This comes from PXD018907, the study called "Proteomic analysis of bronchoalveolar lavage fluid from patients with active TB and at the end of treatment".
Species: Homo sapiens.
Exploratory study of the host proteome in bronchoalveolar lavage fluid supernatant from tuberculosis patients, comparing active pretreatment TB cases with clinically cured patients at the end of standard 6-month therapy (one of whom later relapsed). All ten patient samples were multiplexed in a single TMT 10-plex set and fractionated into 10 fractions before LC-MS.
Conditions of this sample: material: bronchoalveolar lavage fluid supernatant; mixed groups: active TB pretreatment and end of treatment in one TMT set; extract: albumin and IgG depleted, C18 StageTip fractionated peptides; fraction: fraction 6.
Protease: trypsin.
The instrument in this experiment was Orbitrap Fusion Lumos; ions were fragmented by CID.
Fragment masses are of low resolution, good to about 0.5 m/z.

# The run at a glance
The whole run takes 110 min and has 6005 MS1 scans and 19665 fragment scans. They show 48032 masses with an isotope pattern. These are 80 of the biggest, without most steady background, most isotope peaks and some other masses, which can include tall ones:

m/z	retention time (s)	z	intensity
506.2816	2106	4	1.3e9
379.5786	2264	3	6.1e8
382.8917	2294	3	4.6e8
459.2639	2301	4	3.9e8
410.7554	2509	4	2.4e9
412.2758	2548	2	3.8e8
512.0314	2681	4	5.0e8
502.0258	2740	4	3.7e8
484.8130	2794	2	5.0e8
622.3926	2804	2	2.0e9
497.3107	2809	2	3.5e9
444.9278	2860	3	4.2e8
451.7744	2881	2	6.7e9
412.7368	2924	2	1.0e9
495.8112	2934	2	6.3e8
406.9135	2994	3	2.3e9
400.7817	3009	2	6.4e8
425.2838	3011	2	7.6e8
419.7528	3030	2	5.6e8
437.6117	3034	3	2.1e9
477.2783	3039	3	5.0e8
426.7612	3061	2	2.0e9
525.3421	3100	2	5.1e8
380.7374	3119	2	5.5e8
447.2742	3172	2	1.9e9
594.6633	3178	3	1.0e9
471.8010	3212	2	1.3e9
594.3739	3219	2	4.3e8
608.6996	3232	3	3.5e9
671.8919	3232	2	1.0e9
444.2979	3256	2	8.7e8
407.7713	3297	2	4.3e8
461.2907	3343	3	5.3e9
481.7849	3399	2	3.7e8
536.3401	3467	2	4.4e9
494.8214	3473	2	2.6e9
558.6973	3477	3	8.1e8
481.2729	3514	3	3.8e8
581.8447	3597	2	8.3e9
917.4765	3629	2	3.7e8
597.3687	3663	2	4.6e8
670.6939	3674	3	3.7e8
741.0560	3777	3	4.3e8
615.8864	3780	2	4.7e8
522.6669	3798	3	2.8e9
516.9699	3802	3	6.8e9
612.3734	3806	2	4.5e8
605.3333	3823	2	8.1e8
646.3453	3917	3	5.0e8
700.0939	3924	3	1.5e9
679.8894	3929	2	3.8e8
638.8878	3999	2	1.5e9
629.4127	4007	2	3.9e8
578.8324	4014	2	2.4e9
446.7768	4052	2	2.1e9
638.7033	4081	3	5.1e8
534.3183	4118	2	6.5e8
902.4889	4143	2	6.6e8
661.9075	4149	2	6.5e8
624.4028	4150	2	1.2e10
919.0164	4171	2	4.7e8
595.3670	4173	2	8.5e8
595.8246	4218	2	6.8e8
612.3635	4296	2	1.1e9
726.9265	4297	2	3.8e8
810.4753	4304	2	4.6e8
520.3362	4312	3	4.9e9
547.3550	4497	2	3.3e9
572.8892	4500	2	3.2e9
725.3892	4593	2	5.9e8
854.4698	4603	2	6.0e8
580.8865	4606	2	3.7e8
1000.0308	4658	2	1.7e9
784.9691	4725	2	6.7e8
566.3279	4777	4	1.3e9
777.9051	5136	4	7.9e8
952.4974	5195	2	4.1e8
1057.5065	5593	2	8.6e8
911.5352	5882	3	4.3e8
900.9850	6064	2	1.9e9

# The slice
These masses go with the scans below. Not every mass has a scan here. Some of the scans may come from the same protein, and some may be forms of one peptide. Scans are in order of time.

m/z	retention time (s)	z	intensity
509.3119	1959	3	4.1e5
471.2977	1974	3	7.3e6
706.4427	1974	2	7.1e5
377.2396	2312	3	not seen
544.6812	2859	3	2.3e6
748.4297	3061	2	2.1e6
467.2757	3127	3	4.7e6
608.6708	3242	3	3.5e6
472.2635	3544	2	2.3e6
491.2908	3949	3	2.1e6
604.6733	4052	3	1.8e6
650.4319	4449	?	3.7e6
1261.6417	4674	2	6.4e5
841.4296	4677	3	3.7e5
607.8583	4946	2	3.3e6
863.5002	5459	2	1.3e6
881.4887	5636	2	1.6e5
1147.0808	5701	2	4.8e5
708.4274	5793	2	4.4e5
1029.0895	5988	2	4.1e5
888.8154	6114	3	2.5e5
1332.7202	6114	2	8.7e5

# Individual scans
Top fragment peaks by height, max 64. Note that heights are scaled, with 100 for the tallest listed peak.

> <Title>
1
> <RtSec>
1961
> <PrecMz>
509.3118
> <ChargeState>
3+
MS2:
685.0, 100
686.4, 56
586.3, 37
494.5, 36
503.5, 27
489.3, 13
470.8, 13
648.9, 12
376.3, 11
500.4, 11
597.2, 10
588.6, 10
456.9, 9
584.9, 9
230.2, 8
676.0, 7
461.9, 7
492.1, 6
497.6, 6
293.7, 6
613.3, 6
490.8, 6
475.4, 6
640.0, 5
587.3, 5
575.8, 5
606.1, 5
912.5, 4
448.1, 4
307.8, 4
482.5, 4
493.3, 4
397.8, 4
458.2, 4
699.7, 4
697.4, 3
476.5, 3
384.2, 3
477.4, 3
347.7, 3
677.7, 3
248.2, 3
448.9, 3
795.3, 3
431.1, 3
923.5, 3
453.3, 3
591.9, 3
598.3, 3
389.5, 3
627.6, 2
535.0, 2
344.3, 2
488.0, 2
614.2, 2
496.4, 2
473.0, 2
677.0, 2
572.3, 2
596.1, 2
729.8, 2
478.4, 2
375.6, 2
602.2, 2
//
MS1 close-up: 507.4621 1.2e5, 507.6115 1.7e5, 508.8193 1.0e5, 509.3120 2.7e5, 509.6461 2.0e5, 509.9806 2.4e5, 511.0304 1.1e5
Assignment: (tmt)-NNRPTQPLK(tmt) [secure, 99%]
Peak annotations: 344.3 [b1]; 376.3 [y1]; 456.9 [y6++]; 458.2 [b2]; 470.8 [b6++]; 489.3 [y2]; 503.5 [precursor-H2O+++]; 586.3 [y3 or a3]; 591.9 [y8++]; 597.2 [b3-NH3]; 598.3 [b3-NH3 13C]; 912.5 [y6]

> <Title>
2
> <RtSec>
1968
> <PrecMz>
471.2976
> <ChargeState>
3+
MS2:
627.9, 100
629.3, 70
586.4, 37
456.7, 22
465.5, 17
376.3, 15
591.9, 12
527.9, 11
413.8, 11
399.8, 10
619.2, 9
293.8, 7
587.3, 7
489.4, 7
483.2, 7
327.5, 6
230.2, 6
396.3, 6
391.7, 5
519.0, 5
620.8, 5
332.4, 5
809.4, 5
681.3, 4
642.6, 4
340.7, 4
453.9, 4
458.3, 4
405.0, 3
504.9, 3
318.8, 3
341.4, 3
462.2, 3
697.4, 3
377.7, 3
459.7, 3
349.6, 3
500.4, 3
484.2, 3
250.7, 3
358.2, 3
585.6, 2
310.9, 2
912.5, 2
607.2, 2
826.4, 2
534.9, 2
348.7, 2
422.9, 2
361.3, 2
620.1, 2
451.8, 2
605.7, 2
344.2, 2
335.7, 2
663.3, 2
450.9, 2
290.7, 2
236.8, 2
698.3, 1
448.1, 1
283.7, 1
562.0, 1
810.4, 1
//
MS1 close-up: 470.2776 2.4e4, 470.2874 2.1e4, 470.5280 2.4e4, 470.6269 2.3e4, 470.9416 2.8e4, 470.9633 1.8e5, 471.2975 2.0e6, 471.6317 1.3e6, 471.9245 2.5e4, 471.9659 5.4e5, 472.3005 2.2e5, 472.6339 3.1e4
Relative to scan 1, this peptide measures about 114.04 Da lighter. Shared peaks include scan 1's y1, y2, y6 and y6++. Shifted by that mass, divided by the ion's charge: that scan's b6++ to 413.8 (b5++ here), y8++ to 534.9 (y7++ here).
Assignment: (tmt)-NRPTQPLK(tmt) [secure, 99%]
Peak annotations: 376.3 [y1]; 413.8 [b5++]; 456.7 [y6++]; 465.5 [precursor-H2O+++]; 489.4 [y2]; 500.4 [b2]; 519.0 [b7++]; 534.9 [y7++]; 586.4 [y3]; 587.3 [y3 13C]; 826.4 [b5]; 912.5 [y6]

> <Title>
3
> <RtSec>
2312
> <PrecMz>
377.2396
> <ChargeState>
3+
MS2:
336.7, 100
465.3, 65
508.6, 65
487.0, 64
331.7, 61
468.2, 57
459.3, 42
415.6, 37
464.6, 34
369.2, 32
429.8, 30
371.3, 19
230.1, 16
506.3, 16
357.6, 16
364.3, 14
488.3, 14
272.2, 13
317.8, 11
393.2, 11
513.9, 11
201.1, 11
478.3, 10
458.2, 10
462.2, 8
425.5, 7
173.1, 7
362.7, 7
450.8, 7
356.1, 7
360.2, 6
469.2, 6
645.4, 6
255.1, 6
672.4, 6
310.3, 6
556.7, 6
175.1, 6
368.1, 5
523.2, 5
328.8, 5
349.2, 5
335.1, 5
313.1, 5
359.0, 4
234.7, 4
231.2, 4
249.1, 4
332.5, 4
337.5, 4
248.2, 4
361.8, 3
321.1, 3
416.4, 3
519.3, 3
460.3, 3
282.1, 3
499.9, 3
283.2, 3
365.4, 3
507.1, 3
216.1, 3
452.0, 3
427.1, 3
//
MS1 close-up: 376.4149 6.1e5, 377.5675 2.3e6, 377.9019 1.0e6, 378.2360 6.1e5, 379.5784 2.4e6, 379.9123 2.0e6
Assignment: (tmt)-YLRPVPR [secure, 99%]
Peak annotations: 175.1 [y1]; 255.1 [y2-NH3]; 272.2 [y2]; 331.7 [b3++]; 369.2 [y6++]; 393.2 [b1]; 429.8 [b5++]; 468.2 [y4]; 469.2 [y4 13C]; 478.3 [a2 or b6++]; 488.3 [b2-H2O]; 506.3 [b2]; 507.1 [b2 13C]; 645.4 [b3-NH3]

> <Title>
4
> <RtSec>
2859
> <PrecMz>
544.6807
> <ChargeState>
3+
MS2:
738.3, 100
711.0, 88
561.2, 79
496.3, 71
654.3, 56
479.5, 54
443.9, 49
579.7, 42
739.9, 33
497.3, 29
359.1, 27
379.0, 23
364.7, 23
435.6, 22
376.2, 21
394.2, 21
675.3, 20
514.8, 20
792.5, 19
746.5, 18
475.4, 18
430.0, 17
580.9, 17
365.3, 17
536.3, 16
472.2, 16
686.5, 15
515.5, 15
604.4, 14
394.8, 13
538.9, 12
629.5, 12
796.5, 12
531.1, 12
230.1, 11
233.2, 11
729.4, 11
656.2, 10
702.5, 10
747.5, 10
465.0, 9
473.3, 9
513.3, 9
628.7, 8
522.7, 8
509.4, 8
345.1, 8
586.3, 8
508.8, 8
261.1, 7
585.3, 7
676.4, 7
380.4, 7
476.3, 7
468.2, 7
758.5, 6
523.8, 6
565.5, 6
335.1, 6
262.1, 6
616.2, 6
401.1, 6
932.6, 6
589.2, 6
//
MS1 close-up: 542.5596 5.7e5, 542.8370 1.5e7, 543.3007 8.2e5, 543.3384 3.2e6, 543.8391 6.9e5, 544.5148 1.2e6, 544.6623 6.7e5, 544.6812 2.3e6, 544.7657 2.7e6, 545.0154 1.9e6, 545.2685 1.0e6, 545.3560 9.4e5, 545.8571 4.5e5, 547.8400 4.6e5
Assignment: (tmt)-K(tmt)EAVAAEVK(tmt) [secure, 99%]
Peak annotations: 376.2 [y1]; 394.2 [b3++]; 443.9 [b4++]; 475.4 [y2]; 476.3 [y2 13C]; 479.5 [b5++]; 538.9 [precursor-H2O+++]; 579.7 [b7++]; 586.3 [y3-H2O]; 604.4 [y3]; 628.7 [b8++]; 675.3 [y4]; 676.4 [y4 13C]; 746.5 [y5]; 747.5 [y5 13C]

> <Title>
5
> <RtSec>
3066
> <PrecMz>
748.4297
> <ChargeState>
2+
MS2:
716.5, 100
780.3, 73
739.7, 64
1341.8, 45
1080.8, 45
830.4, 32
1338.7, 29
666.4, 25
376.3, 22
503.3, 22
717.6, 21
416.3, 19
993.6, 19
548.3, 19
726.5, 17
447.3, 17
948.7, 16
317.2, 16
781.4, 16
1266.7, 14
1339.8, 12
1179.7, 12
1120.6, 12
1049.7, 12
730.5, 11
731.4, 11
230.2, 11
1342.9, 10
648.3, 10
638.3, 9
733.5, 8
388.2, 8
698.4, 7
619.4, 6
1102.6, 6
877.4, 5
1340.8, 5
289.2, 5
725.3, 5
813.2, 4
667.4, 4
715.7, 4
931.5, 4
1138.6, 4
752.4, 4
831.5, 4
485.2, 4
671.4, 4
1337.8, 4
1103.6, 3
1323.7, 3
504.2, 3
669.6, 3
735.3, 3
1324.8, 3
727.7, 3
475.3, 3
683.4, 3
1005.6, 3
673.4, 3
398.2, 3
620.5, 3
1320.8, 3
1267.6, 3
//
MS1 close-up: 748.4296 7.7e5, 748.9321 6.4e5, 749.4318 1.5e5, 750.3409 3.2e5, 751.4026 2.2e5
Assignment: (tmt)-SVSYNPATAK(tmt) [secure, 99%]
Peak annotations: 289.2 [a1]; 317.2 [b1]; 376.3 [y1]; 388.2 [a2]; 398.2 [b2-H2O]; 416.3 [b2]; 447.3 [y2]; 475.3 [a3]; 485.2 [b3-H2O]; 503.3 [b3]; 504.2 [b3 13C]; 548.3 [y3]; 619.4 [y4]; 620.5 [y4 13C]; 648.3 [b4-H2O]; 666.4 [b4]; 667.4 [b4 13C]; 698.4 [y5-H2O]; 716.5 [y5]; 717.6 [y5 13C]; 739.7 [precursor-H2O++]; 752.4 [a5]; 780.3 [b5]; 781.4 [b5 13C]; 830.4 [y6]; 831.5 [y6 13C]; 877.4 [b6]; 931.5 [b7-NH3]; 993.6 [y7]; 1049.7 [b8]; 1080.8 [y8]; 1102.6 [b9-H2O]; 1120.6 [b9]; 1179.7 [y9]

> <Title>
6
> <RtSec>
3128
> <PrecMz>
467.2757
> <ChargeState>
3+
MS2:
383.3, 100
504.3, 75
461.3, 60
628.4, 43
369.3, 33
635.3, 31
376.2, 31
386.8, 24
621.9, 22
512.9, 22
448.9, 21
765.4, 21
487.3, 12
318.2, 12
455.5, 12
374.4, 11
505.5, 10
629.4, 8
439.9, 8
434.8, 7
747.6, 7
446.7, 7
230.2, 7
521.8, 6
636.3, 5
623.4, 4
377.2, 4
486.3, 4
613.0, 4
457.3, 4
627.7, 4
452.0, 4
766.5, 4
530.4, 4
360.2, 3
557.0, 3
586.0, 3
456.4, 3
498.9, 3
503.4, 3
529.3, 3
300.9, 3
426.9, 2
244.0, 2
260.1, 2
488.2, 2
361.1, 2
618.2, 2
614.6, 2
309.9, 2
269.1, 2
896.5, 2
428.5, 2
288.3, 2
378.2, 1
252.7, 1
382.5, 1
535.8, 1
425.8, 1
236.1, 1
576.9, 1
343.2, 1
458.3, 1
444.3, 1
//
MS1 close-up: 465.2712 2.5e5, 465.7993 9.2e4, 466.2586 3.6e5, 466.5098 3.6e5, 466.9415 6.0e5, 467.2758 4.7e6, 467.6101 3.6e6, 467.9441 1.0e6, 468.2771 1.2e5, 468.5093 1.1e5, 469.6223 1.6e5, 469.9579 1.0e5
Assignment: (tmt)-LLGDHMQK(tmt) [secure, 99%]
Peak annotations: 318.2 [y3++]; 374.4 [b5-H2O++]; 376.2 [y1]; 377.2 [y1 13C]; 383.3 [b5++]; 386.8 [y4++]; 448.9 [b6++]; 461.3 [precursor-H2O+++]; 486.3 [y2-H2O]; 487.3 [y2-NH3]; 488.2 [y2-NH3 13C]; 504.3 [y2]; 505.5 [y2 13C]; 512.9 [b7++]; 529.3 [y7++]; 628.4 [b4]; 629.4 [b4 13C]; 635.3 [y3]; 636.3 [y3 13C]; 765.4 [b5]; 766.5 [b5 13C]; 896.5 [b6]

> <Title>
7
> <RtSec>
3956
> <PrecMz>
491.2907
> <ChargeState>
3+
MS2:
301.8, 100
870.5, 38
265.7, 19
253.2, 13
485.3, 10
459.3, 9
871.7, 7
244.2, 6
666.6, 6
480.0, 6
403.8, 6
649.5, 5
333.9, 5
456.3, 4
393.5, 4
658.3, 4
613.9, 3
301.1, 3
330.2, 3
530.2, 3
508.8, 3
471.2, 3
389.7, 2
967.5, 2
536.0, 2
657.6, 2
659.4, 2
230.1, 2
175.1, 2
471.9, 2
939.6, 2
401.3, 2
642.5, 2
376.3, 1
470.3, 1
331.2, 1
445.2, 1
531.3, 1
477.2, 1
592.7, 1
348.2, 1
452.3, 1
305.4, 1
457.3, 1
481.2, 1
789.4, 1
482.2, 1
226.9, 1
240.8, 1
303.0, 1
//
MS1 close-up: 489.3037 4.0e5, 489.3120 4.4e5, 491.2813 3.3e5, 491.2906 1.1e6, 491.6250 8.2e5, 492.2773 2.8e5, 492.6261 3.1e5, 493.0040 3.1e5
Assignment: (tmt)-TRN(deam)GFPLPLAR [probable, 95%]
Peak annotations: 244.2 [b2++]; 301.8 [b3++]; 330.2 [b4++]; 333.9 [y6++]; 403.8 [b5++]; 456.3 [y4]; 457.3 [y4 13C]; 459.3 [a2]; 485.3 [precursor-H2O+++]; 508.8 [b7++]; 613.9 [b9++]; 666.6 [y6]; 870.5 [y8]; 871.7 [y8 13C]

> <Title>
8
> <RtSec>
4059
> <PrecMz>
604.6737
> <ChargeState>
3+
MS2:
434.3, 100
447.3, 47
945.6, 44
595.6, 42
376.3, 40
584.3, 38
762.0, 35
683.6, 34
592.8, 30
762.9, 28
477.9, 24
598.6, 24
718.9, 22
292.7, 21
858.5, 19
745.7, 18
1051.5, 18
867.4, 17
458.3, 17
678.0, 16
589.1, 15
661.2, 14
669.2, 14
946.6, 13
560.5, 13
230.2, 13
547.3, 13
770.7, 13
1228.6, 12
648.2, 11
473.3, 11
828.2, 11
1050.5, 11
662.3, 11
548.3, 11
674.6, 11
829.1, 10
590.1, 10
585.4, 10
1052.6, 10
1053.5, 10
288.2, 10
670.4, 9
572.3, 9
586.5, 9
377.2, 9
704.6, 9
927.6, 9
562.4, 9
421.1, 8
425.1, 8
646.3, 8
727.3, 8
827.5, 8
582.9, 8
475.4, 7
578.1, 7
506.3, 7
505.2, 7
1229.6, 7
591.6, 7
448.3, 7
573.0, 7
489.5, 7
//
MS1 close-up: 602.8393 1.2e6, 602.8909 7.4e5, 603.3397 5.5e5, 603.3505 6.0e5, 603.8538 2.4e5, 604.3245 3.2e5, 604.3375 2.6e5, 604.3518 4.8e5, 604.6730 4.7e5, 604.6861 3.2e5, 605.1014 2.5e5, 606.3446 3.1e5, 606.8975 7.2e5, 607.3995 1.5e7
Assignment: (tmt)-IDWTLSPGEHAK(tmt) [secure, 99%]
Peak annotations: 292.7 [y3++]; 376.3 [y1]; 377.2 [y1 13C]; 434.3 [y6++]; 447.3 [y2]; 448.3 [y2 13C]; 458.3 [b2]; 473.3 [b6++]; 477.9 [y7++]; 584.3 [y3]; 585.4 [y3 13C]; 674.6 [b10-H2O++]; 678.0 [y10++]; 683.6 [b10++]; 718.9 [b11++]; 770.7 [y5]; 858.5 [b5]; 867.4 [y6]; 945.6 [b6]; 946.6 [b6 13C]; 1228.6 [b9]; 1229.6 [b9 13C]

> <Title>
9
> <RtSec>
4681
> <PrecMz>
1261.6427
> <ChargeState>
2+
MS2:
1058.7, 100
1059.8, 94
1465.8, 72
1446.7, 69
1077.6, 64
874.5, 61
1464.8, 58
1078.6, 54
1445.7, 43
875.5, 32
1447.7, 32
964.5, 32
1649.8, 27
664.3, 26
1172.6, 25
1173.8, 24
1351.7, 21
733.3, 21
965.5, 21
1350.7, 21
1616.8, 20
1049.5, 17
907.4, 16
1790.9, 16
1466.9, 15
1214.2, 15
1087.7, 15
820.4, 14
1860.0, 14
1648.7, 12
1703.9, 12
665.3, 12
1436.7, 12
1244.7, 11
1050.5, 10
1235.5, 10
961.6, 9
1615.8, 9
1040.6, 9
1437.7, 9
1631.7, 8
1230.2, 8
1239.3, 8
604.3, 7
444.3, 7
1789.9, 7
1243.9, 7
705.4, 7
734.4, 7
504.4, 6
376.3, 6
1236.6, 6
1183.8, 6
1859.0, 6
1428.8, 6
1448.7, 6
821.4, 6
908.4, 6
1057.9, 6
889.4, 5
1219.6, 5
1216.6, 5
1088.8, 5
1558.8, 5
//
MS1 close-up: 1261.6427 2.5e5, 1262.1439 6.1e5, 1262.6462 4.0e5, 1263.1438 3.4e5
Assignment: (tmt)-TIC(cam)ESSGIWSNPSPIC(cam)QK(tmt) [secure, 99%]
Peak annotations: 376.3 [y1]; 444.3 [b2]; 504.4 [y2]; 604.3 [b3]; 664.3 [y3]; 665.3 [y3 13C]; 705.4 [a4]; 733.3 [b4]; 734.4 [b4 13C]; 820.4 [b5]; 821.4 [b5 13C]; 874.5 [y5]; 875.5 [y5 13C]; 889.4 [b6-H2O]; 907.4 [b6]; 908.4 [b6 13C]; 961.6 [y6]; 964.5 [b7]; 965.5 [b7 13C]; 1040.6 [y7-H2O]; 1049.5 [a8]; 1058.7 [y7]; 1077.6 [b8]; 1078.6 [b8 13C]; 1087.7 [y17-H2O++]; 1172.6 [y8]; 1350.7 [b10]; 1351.7 [b10 13C]; 1428.8 [y10-NH3]; 1436.7 [a11]; 1445.7 [y10]; 1446.7 [b11-H2O]; 1447.7 [b11-H2O 13C]; 1464.8 [b11]; 1558.8 [y11]; 1615.8 [y12]; 1631.7 [b13-NH3]; 1648.7 [b13]; 1789.9 [y14]; 1859.0 [b15]

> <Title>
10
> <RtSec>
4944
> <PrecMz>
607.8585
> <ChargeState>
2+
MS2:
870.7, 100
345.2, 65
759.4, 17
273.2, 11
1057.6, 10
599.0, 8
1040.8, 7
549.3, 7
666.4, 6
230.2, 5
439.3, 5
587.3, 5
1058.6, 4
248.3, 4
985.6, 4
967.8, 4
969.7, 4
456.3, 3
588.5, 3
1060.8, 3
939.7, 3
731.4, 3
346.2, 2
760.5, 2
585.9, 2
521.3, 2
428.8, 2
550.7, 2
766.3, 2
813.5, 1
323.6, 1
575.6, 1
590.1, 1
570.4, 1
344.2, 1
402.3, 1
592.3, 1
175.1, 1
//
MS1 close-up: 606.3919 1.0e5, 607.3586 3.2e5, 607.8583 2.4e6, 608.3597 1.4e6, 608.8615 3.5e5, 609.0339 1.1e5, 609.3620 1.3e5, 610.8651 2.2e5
Compared with scan 7, this peptide measures about 257.15 Da lighter. Recurring here: scan 7's y4, y6 and y8.
Assignment: (tmt)-N(deam)GFPLPLAR [secure, 99%]
Peak annotations: 345.2 [b1]; 402.3 [b2]; 439.3 [y4-NH3]; 456.3 [y4]; 521.3 [a3]; 549.3 [b3]; 599.0 [precursor-H2O++]; 666.4 [y6]; 731.4 [a5]; 759.4 [b5]; 760.5 [b5 13C]; 870.7 [y8]; 969.7 [b7]; 1040.8 [b8]

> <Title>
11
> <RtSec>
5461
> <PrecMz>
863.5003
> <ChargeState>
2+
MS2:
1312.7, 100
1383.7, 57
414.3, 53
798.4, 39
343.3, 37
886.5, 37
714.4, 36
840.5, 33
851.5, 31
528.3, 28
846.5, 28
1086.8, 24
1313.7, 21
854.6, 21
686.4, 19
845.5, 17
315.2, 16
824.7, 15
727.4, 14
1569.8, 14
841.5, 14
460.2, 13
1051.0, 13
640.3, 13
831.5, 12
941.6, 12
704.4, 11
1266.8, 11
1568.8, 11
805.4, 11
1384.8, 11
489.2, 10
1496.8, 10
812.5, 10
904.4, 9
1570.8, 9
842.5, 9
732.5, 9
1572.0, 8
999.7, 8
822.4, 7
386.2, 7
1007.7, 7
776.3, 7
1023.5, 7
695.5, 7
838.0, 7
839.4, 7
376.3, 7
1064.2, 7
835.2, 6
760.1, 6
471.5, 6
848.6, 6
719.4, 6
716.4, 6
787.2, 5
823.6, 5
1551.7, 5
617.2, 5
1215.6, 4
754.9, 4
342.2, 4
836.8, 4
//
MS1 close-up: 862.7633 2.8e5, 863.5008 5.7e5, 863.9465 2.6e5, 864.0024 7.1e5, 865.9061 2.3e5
Assignment: (tmt)-IAPESIPSLEALTR [secure, 99%]
Peak annotations: 315.2 [a1]; 343.3 [b1]; 414.3 [b2]; 460.2 [y4]; 640.3 [b4]; 727.4 [b5]; 812.5 [a6]; 822.4 [b6-H2O]; 840.5 [b6]; 841.5 [b6 13C]; 854.6 [precursor-H2O++]; 886.5 [y8]; 999.7 [y9]; 1215.6 [y11]; 1266.8 [b10]; 1312.7 [y12]; 1313.7 [y12 13C]; 1383.7 [y13]; 1384.8 [y13 13C]

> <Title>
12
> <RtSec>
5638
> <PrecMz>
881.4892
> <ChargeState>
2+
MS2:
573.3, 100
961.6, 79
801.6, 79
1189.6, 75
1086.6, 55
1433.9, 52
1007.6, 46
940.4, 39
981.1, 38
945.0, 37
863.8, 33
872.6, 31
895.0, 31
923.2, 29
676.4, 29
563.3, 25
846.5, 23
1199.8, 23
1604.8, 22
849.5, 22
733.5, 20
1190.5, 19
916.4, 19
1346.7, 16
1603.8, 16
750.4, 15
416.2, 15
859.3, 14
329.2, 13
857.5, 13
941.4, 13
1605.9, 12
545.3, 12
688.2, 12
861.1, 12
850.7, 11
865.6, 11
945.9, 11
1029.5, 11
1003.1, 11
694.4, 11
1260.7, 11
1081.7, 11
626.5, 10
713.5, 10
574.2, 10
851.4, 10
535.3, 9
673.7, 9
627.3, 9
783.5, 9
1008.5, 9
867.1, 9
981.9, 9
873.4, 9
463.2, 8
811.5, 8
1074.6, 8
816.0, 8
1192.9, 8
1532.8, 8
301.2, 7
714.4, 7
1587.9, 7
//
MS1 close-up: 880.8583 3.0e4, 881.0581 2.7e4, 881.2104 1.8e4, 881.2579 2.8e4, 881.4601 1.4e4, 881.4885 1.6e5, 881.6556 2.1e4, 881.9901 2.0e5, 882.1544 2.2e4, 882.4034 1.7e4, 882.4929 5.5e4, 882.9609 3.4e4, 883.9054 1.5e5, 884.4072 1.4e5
Assignment: (tmt)-VSFLGLDLDAQQAR [secure, 99%]
Peak annotations: 301.2 [a1]; 329.2 [b1]; 416.2 [b2]; 535.3 [a3]; 545.3 [b3-H2O]; 563.3 [b3]; 573.3 [y5]; 574.2 [y5 13C]; 676.4 [b4]; 688.2 [y6]; 733.5 [b5]; 783.5 [y7-H2O]; 801.6 [y7]; 846.5 [b6]; 872.6 [precursor-H2O++]; 916.4 [y8]; 961.6 [b7]; 1029.5 [y9]; 1074.6 [b8]; 1086.6 [y10]; 1189.6 [b9]; 1190.5 [b9 13C]; 1199.8 [y11]; 1260.7 [b10]; 1346.7 [y12]; 1433.9 [y13]; 1587.9 [b13]

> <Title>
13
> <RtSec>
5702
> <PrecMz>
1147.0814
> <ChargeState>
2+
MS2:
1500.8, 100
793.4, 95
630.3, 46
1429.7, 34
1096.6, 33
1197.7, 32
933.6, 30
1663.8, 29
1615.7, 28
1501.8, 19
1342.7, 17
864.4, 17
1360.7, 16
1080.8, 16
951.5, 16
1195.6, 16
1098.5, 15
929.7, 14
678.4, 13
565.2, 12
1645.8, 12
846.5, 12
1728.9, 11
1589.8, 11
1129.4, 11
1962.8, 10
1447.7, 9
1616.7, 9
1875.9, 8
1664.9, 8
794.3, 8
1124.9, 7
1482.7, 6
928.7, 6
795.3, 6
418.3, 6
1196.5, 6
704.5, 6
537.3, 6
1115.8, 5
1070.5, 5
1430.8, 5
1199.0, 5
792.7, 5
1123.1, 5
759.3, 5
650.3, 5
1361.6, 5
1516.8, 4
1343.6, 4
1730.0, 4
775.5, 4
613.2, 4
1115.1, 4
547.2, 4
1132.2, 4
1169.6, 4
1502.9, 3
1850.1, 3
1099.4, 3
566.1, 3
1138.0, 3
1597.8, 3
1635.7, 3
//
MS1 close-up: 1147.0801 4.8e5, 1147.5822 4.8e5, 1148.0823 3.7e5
Assignment: (tmt)-TSFLDASFVYSSEPSLASR [secure, 99%]
Peak annotations: 418.3 [b2]; 537.3 [a3]; 547.2 [b3-H2O]; 565.2 [b3]; 566.1 [b3 13C]; 613.2 [y6-NH3]; 630.3 [y6]; 650.3 [a4]; 678.4 [b4]; 759.3 [y7]; 775.5 [b5-H2O]; 793.4 [b5]; 794.3 [b5 13C]; 846.5 [y8 or b6-H2O]; 864.4 [b6]; 929.7 [y17-H2O++]; 933.6 [b7-H2O or y9]; 951.5 [b7]; 1070.5 [a8]; 1096.6 [y10]; 1098.5 [b8]; 1099.4 [b8 13C]; 1138.0 [precursor-H2O++]; 1169.6 [a9]; 1195.6 [y11]; 1196.5 [y11 13C]; 1197.7 [b9]; 1342.7 [y12]; 1343.6 [y12 13C]; 1360.7 [b10]; 1361.6 [b10 13C]; 1429.7 [y13]; 1430.8 [y13 13C]; 1447.7 [b11]; 1482.7 [y14-H2O]; 1500.8 [y14]; 1501.8 [y14 13C]; 1516.8 [b12-H2O]; 1597.8 [y15-H2O]; 1615.7 [y15]; 1616.7 [y15 13C]; 1635.7 [a13]; 1645.8 [b13-H2O]; 1663.8 [b13]; 1664.9 [b13 13C]; 1728.9 [y16]; 1730.0 [y16 13C]; 1875.9 [y17]; 1962.8 [y18]

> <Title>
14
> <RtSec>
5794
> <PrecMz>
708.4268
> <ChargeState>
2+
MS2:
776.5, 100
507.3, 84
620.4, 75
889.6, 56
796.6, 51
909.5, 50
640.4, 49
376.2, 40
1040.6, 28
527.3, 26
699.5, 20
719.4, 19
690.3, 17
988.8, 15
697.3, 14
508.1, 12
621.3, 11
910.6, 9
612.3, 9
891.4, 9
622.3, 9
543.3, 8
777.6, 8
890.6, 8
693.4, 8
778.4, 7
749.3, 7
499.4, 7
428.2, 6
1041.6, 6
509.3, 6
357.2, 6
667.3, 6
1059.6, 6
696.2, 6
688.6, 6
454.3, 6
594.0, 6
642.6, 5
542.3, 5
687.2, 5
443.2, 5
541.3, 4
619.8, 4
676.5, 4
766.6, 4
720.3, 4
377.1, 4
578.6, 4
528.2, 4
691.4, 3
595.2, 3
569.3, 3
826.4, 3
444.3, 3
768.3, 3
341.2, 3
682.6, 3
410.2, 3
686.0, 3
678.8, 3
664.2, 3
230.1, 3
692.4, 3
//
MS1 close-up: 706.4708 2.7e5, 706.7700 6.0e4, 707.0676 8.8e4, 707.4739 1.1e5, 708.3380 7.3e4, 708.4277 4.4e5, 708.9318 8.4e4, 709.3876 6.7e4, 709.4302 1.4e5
Assignment: ADGLAVIGVLMK(tmt) [secure, 99%]
Peak annotations: 357.2 [b4]; 376.2 [y1]; 377.1 [y1 13C]; 410.2 [b5-H2O]; 428.2 [b5]; 507.3 [y2]; 508.1 [y2 13C]; 527.3 [b6]; 528.2 [b6 13C]; 612.3 [a7]; 620.4 [y3]; 621.3 [y3 13C]; 640.4 [b7]; 697.3 [b8]; 699.5 [precursor-H2O++]; 719.4 [y4]; 720.3 [y4 13C]; 776.5 [y5]; 777.6 [y5 13C]; 796.6 [b9]; 889.6 [y6]; 890.6 [y6 13C]; 891.4 [b10-H2O]; 909.5 [b10]; 910.6 [b10 13C]; 988.8 [y7]; 1040.6 [b11]; 1059.6 [y8]

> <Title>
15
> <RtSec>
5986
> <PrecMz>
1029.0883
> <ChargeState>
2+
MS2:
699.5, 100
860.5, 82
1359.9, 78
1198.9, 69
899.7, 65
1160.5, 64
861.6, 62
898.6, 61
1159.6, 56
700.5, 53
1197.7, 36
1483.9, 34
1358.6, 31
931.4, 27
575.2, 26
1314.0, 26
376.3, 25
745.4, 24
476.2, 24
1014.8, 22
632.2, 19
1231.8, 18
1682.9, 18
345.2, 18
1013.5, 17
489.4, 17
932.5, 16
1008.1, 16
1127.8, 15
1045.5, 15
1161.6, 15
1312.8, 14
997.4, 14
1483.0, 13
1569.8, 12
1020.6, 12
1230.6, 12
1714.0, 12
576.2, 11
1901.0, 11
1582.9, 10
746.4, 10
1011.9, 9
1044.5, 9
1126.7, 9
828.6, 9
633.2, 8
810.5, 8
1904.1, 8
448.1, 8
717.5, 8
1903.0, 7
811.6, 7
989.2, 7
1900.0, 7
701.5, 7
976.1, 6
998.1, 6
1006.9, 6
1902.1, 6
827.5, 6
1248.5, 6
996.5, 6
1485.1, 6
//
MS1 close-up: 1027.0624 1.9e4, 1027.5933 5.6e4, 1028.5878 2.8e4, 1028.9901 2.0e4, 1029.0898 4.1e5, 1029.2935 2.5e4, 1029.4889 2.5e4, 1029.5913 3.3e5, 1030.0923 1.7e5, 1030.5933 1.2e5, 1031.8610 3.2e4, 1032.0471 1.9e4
Assignment: (tmt)-DMVGLDALDAQPLLK(tmt) [secure, 99%]
Peak annotations: 345.2 [b1]; 376.3 [y1]; 448.1 [a2]; 476.2 [b2]; 489.4 [y2]; 575.2 [b3]; 576.2 [b3 13C]; 632.2 [b4]; 633.2 [b4 13C]; 699.5 [y4]; 700.5 [y4 13C]; 717.5 [a5]; 745.4 [b5]; 746.4 [b5 13C]; 810.5 [y5-NH3]; 827.5 [y5]; 860.5 [b6]; 898.6 [y6]; 931.4 [b7]; 932.5 [b7 13C]; 996.5 [y7-NH3]; 1013.5 [y7]; 1044.5 [b8]; 1126.7 [y8]; 1159.6 [b9]; 1197.7 [y9]; 1230.6 [b10]; 1312.8 [y10]; 1358.6 [b11]; 1483.0 [y12]

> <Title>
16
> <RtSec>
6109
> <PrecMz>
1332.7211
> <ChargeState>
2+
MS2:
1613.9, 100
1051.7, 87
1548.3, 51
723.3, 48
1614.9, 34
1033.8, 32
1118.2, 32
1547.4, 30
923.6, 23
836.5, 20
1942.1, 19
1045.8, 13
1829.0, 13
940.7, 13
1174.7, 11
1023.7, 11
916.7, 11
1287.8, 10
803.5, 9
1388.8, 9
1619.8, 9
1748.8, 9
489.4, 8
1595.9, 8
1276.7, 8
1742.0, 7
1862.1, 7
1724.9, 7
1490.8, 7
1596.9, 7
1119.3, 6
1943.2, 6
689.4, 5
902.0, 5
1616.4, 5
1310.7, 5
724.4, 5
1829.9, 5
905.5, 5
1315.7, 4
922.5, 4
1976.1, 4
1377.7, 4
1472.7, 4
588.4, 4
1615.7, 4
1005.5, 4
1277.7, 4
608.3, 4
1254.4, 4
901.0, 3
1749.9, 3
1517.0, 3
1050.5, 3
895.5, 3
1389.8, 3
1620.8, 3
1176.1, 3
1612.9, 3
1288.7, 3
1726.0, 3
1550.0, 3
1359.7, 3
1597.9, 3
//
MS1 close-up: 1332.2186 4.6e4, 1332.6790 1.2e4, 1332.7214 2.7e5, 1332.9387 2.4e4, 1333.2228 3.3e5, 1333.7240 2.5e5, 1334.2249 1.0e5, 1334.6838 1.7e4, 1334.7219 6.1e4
Assignment: (tmt)-AFC(cam)DLSQPQTLEELNTVLK(tmt) [secure, 99%]
Peak annotations: 489.4 [y2]; 588.4 [y3]; 608.3 [b3]; 689.4 [y4]; 723.3 [b4]; 724.4 [b4 13C]; 803.5 [y5]; 836.5 [b5]; 895.5 [a6]; 905.5 [b6-H2O]; 916.7 [y6]; 923.6 [b6]; 1045.8 [y7]; 1174.7 [y8]; 1276.7 [b9]; 1277.7 [b9 13C]; 1287.8 [y9]; 1288.7 [y9 13C]; 1359.7 [b10-H2O]; 1377.7 [b10]; 1388.8 [y10]; 1389.8 [y10 13C]; 1472.7 [b11-H2O]; 1490.8 [b11]; 1517.0 [y11]; 1595.9 [y12-H2O]; 1613.9 [y12]; 1614.9 [y12 13C]; 1619.8 [b12]; 1620.8 [b12 13C]; 1724.9 [y13-NH3]; 1726.0 [y13-NH3 13C]; 1742.0 [y13]; 1748.8 [b13]; 1749.9 [b13 13C]; 1829.0 [y14]; 1829.9 [y14 13C]; 1942.1 [y15]; 1943.2 [y15 13C]; 1976.1 [b15]

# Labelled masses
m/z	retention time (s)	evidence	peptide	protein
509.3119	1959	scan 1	(tmt)-NNRPTQPLK(tmt)	CA1
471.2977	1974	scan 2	(tmt)-NRPTQPLK(tmt)	CA1
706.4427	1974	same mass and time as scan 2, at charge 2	(tmt)-NRPTQPLK(tmt)	CA1
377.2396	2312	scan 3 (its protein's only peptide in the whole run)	(tmt)-YLRPVPR	GDF11 (or a close relative) (rests on one peptide)
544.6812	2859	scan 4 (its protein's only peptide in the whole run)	(tmt)-K(tmt)EAVAAEVK(tmt)	HMGN5 (rests on one peptide)
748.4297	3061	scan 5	(tmt)-SVSYNPATAK(tmt)	CA1
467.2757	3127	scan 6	(tmt)-LLGDHMQK(tmt)	LPO
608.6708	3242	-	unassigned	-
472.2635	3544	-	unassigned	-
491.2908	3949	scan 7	(tmt)-TRN(deam)GFPLPLAR	LPO
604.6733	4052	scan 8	(tmt)-IDWTLSPGEHAK(tmt)	JAML
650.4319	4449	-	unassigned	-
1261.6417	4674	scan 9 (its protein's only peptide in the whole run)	(tmt)-TIC(cam)ESSGIWSNPSPIC(cam)QK(tmt)	SELL (rests on one peptide)
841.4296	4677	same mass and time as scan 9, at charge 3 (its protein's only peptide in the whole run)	(tmt)-TIC(cam)ESSGIWSNPSPIC(cam)QK(tmt)	SELL (rests on one peptide)
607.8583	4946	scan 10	(tmt)-N(deam)GFPLPLAR	LPO
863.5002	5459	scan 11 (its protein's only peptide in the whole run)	(tmt)-IAPESIPSLEALTR	SFTPC (rests on one peptide)
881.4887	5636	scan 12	(tmt)-VSFLGLDLDAQQAR	ACE
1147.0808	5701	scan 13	(tmt)-TSFLDASFVYSSEPSLASR	LPO
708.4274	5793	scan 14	ADGLAVIGVLMK(tmt)	CA1
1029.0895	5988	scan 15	(tmt)-DMVGLDALDAQPLLK(tmt)	ACE
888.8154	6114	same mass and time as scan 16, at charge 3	(tmt)-AFC(cam)DLSQPQTLEELNTVLK(tmt)	LPO
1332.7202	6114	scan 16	(tmt)-AFC(cam)DLSQPQTLEELNTVLK(tmt)	LPO

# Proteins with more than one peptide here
- Scans 1, 2, 5 and 14: 4 peptides of Carbonic anhydrase 1 (CA1, P00915). These scans cover residues 49-58, 139-150 and 245-253 of its 261 residues.
- Scans 6, 7, 10, 13 and 16: 5 peptides of Lactoperoxidase (LPO, P22079). These scans cover residues 183-193, 301-319, 433-440 and 571-589 of its 712 residues.
- Scans 12 and 15: 2 peptides of Angiotensin-converting enzyme (ACE, P12821). These scans cover residues 587-601 and 1243-1256 of its 1306 residues.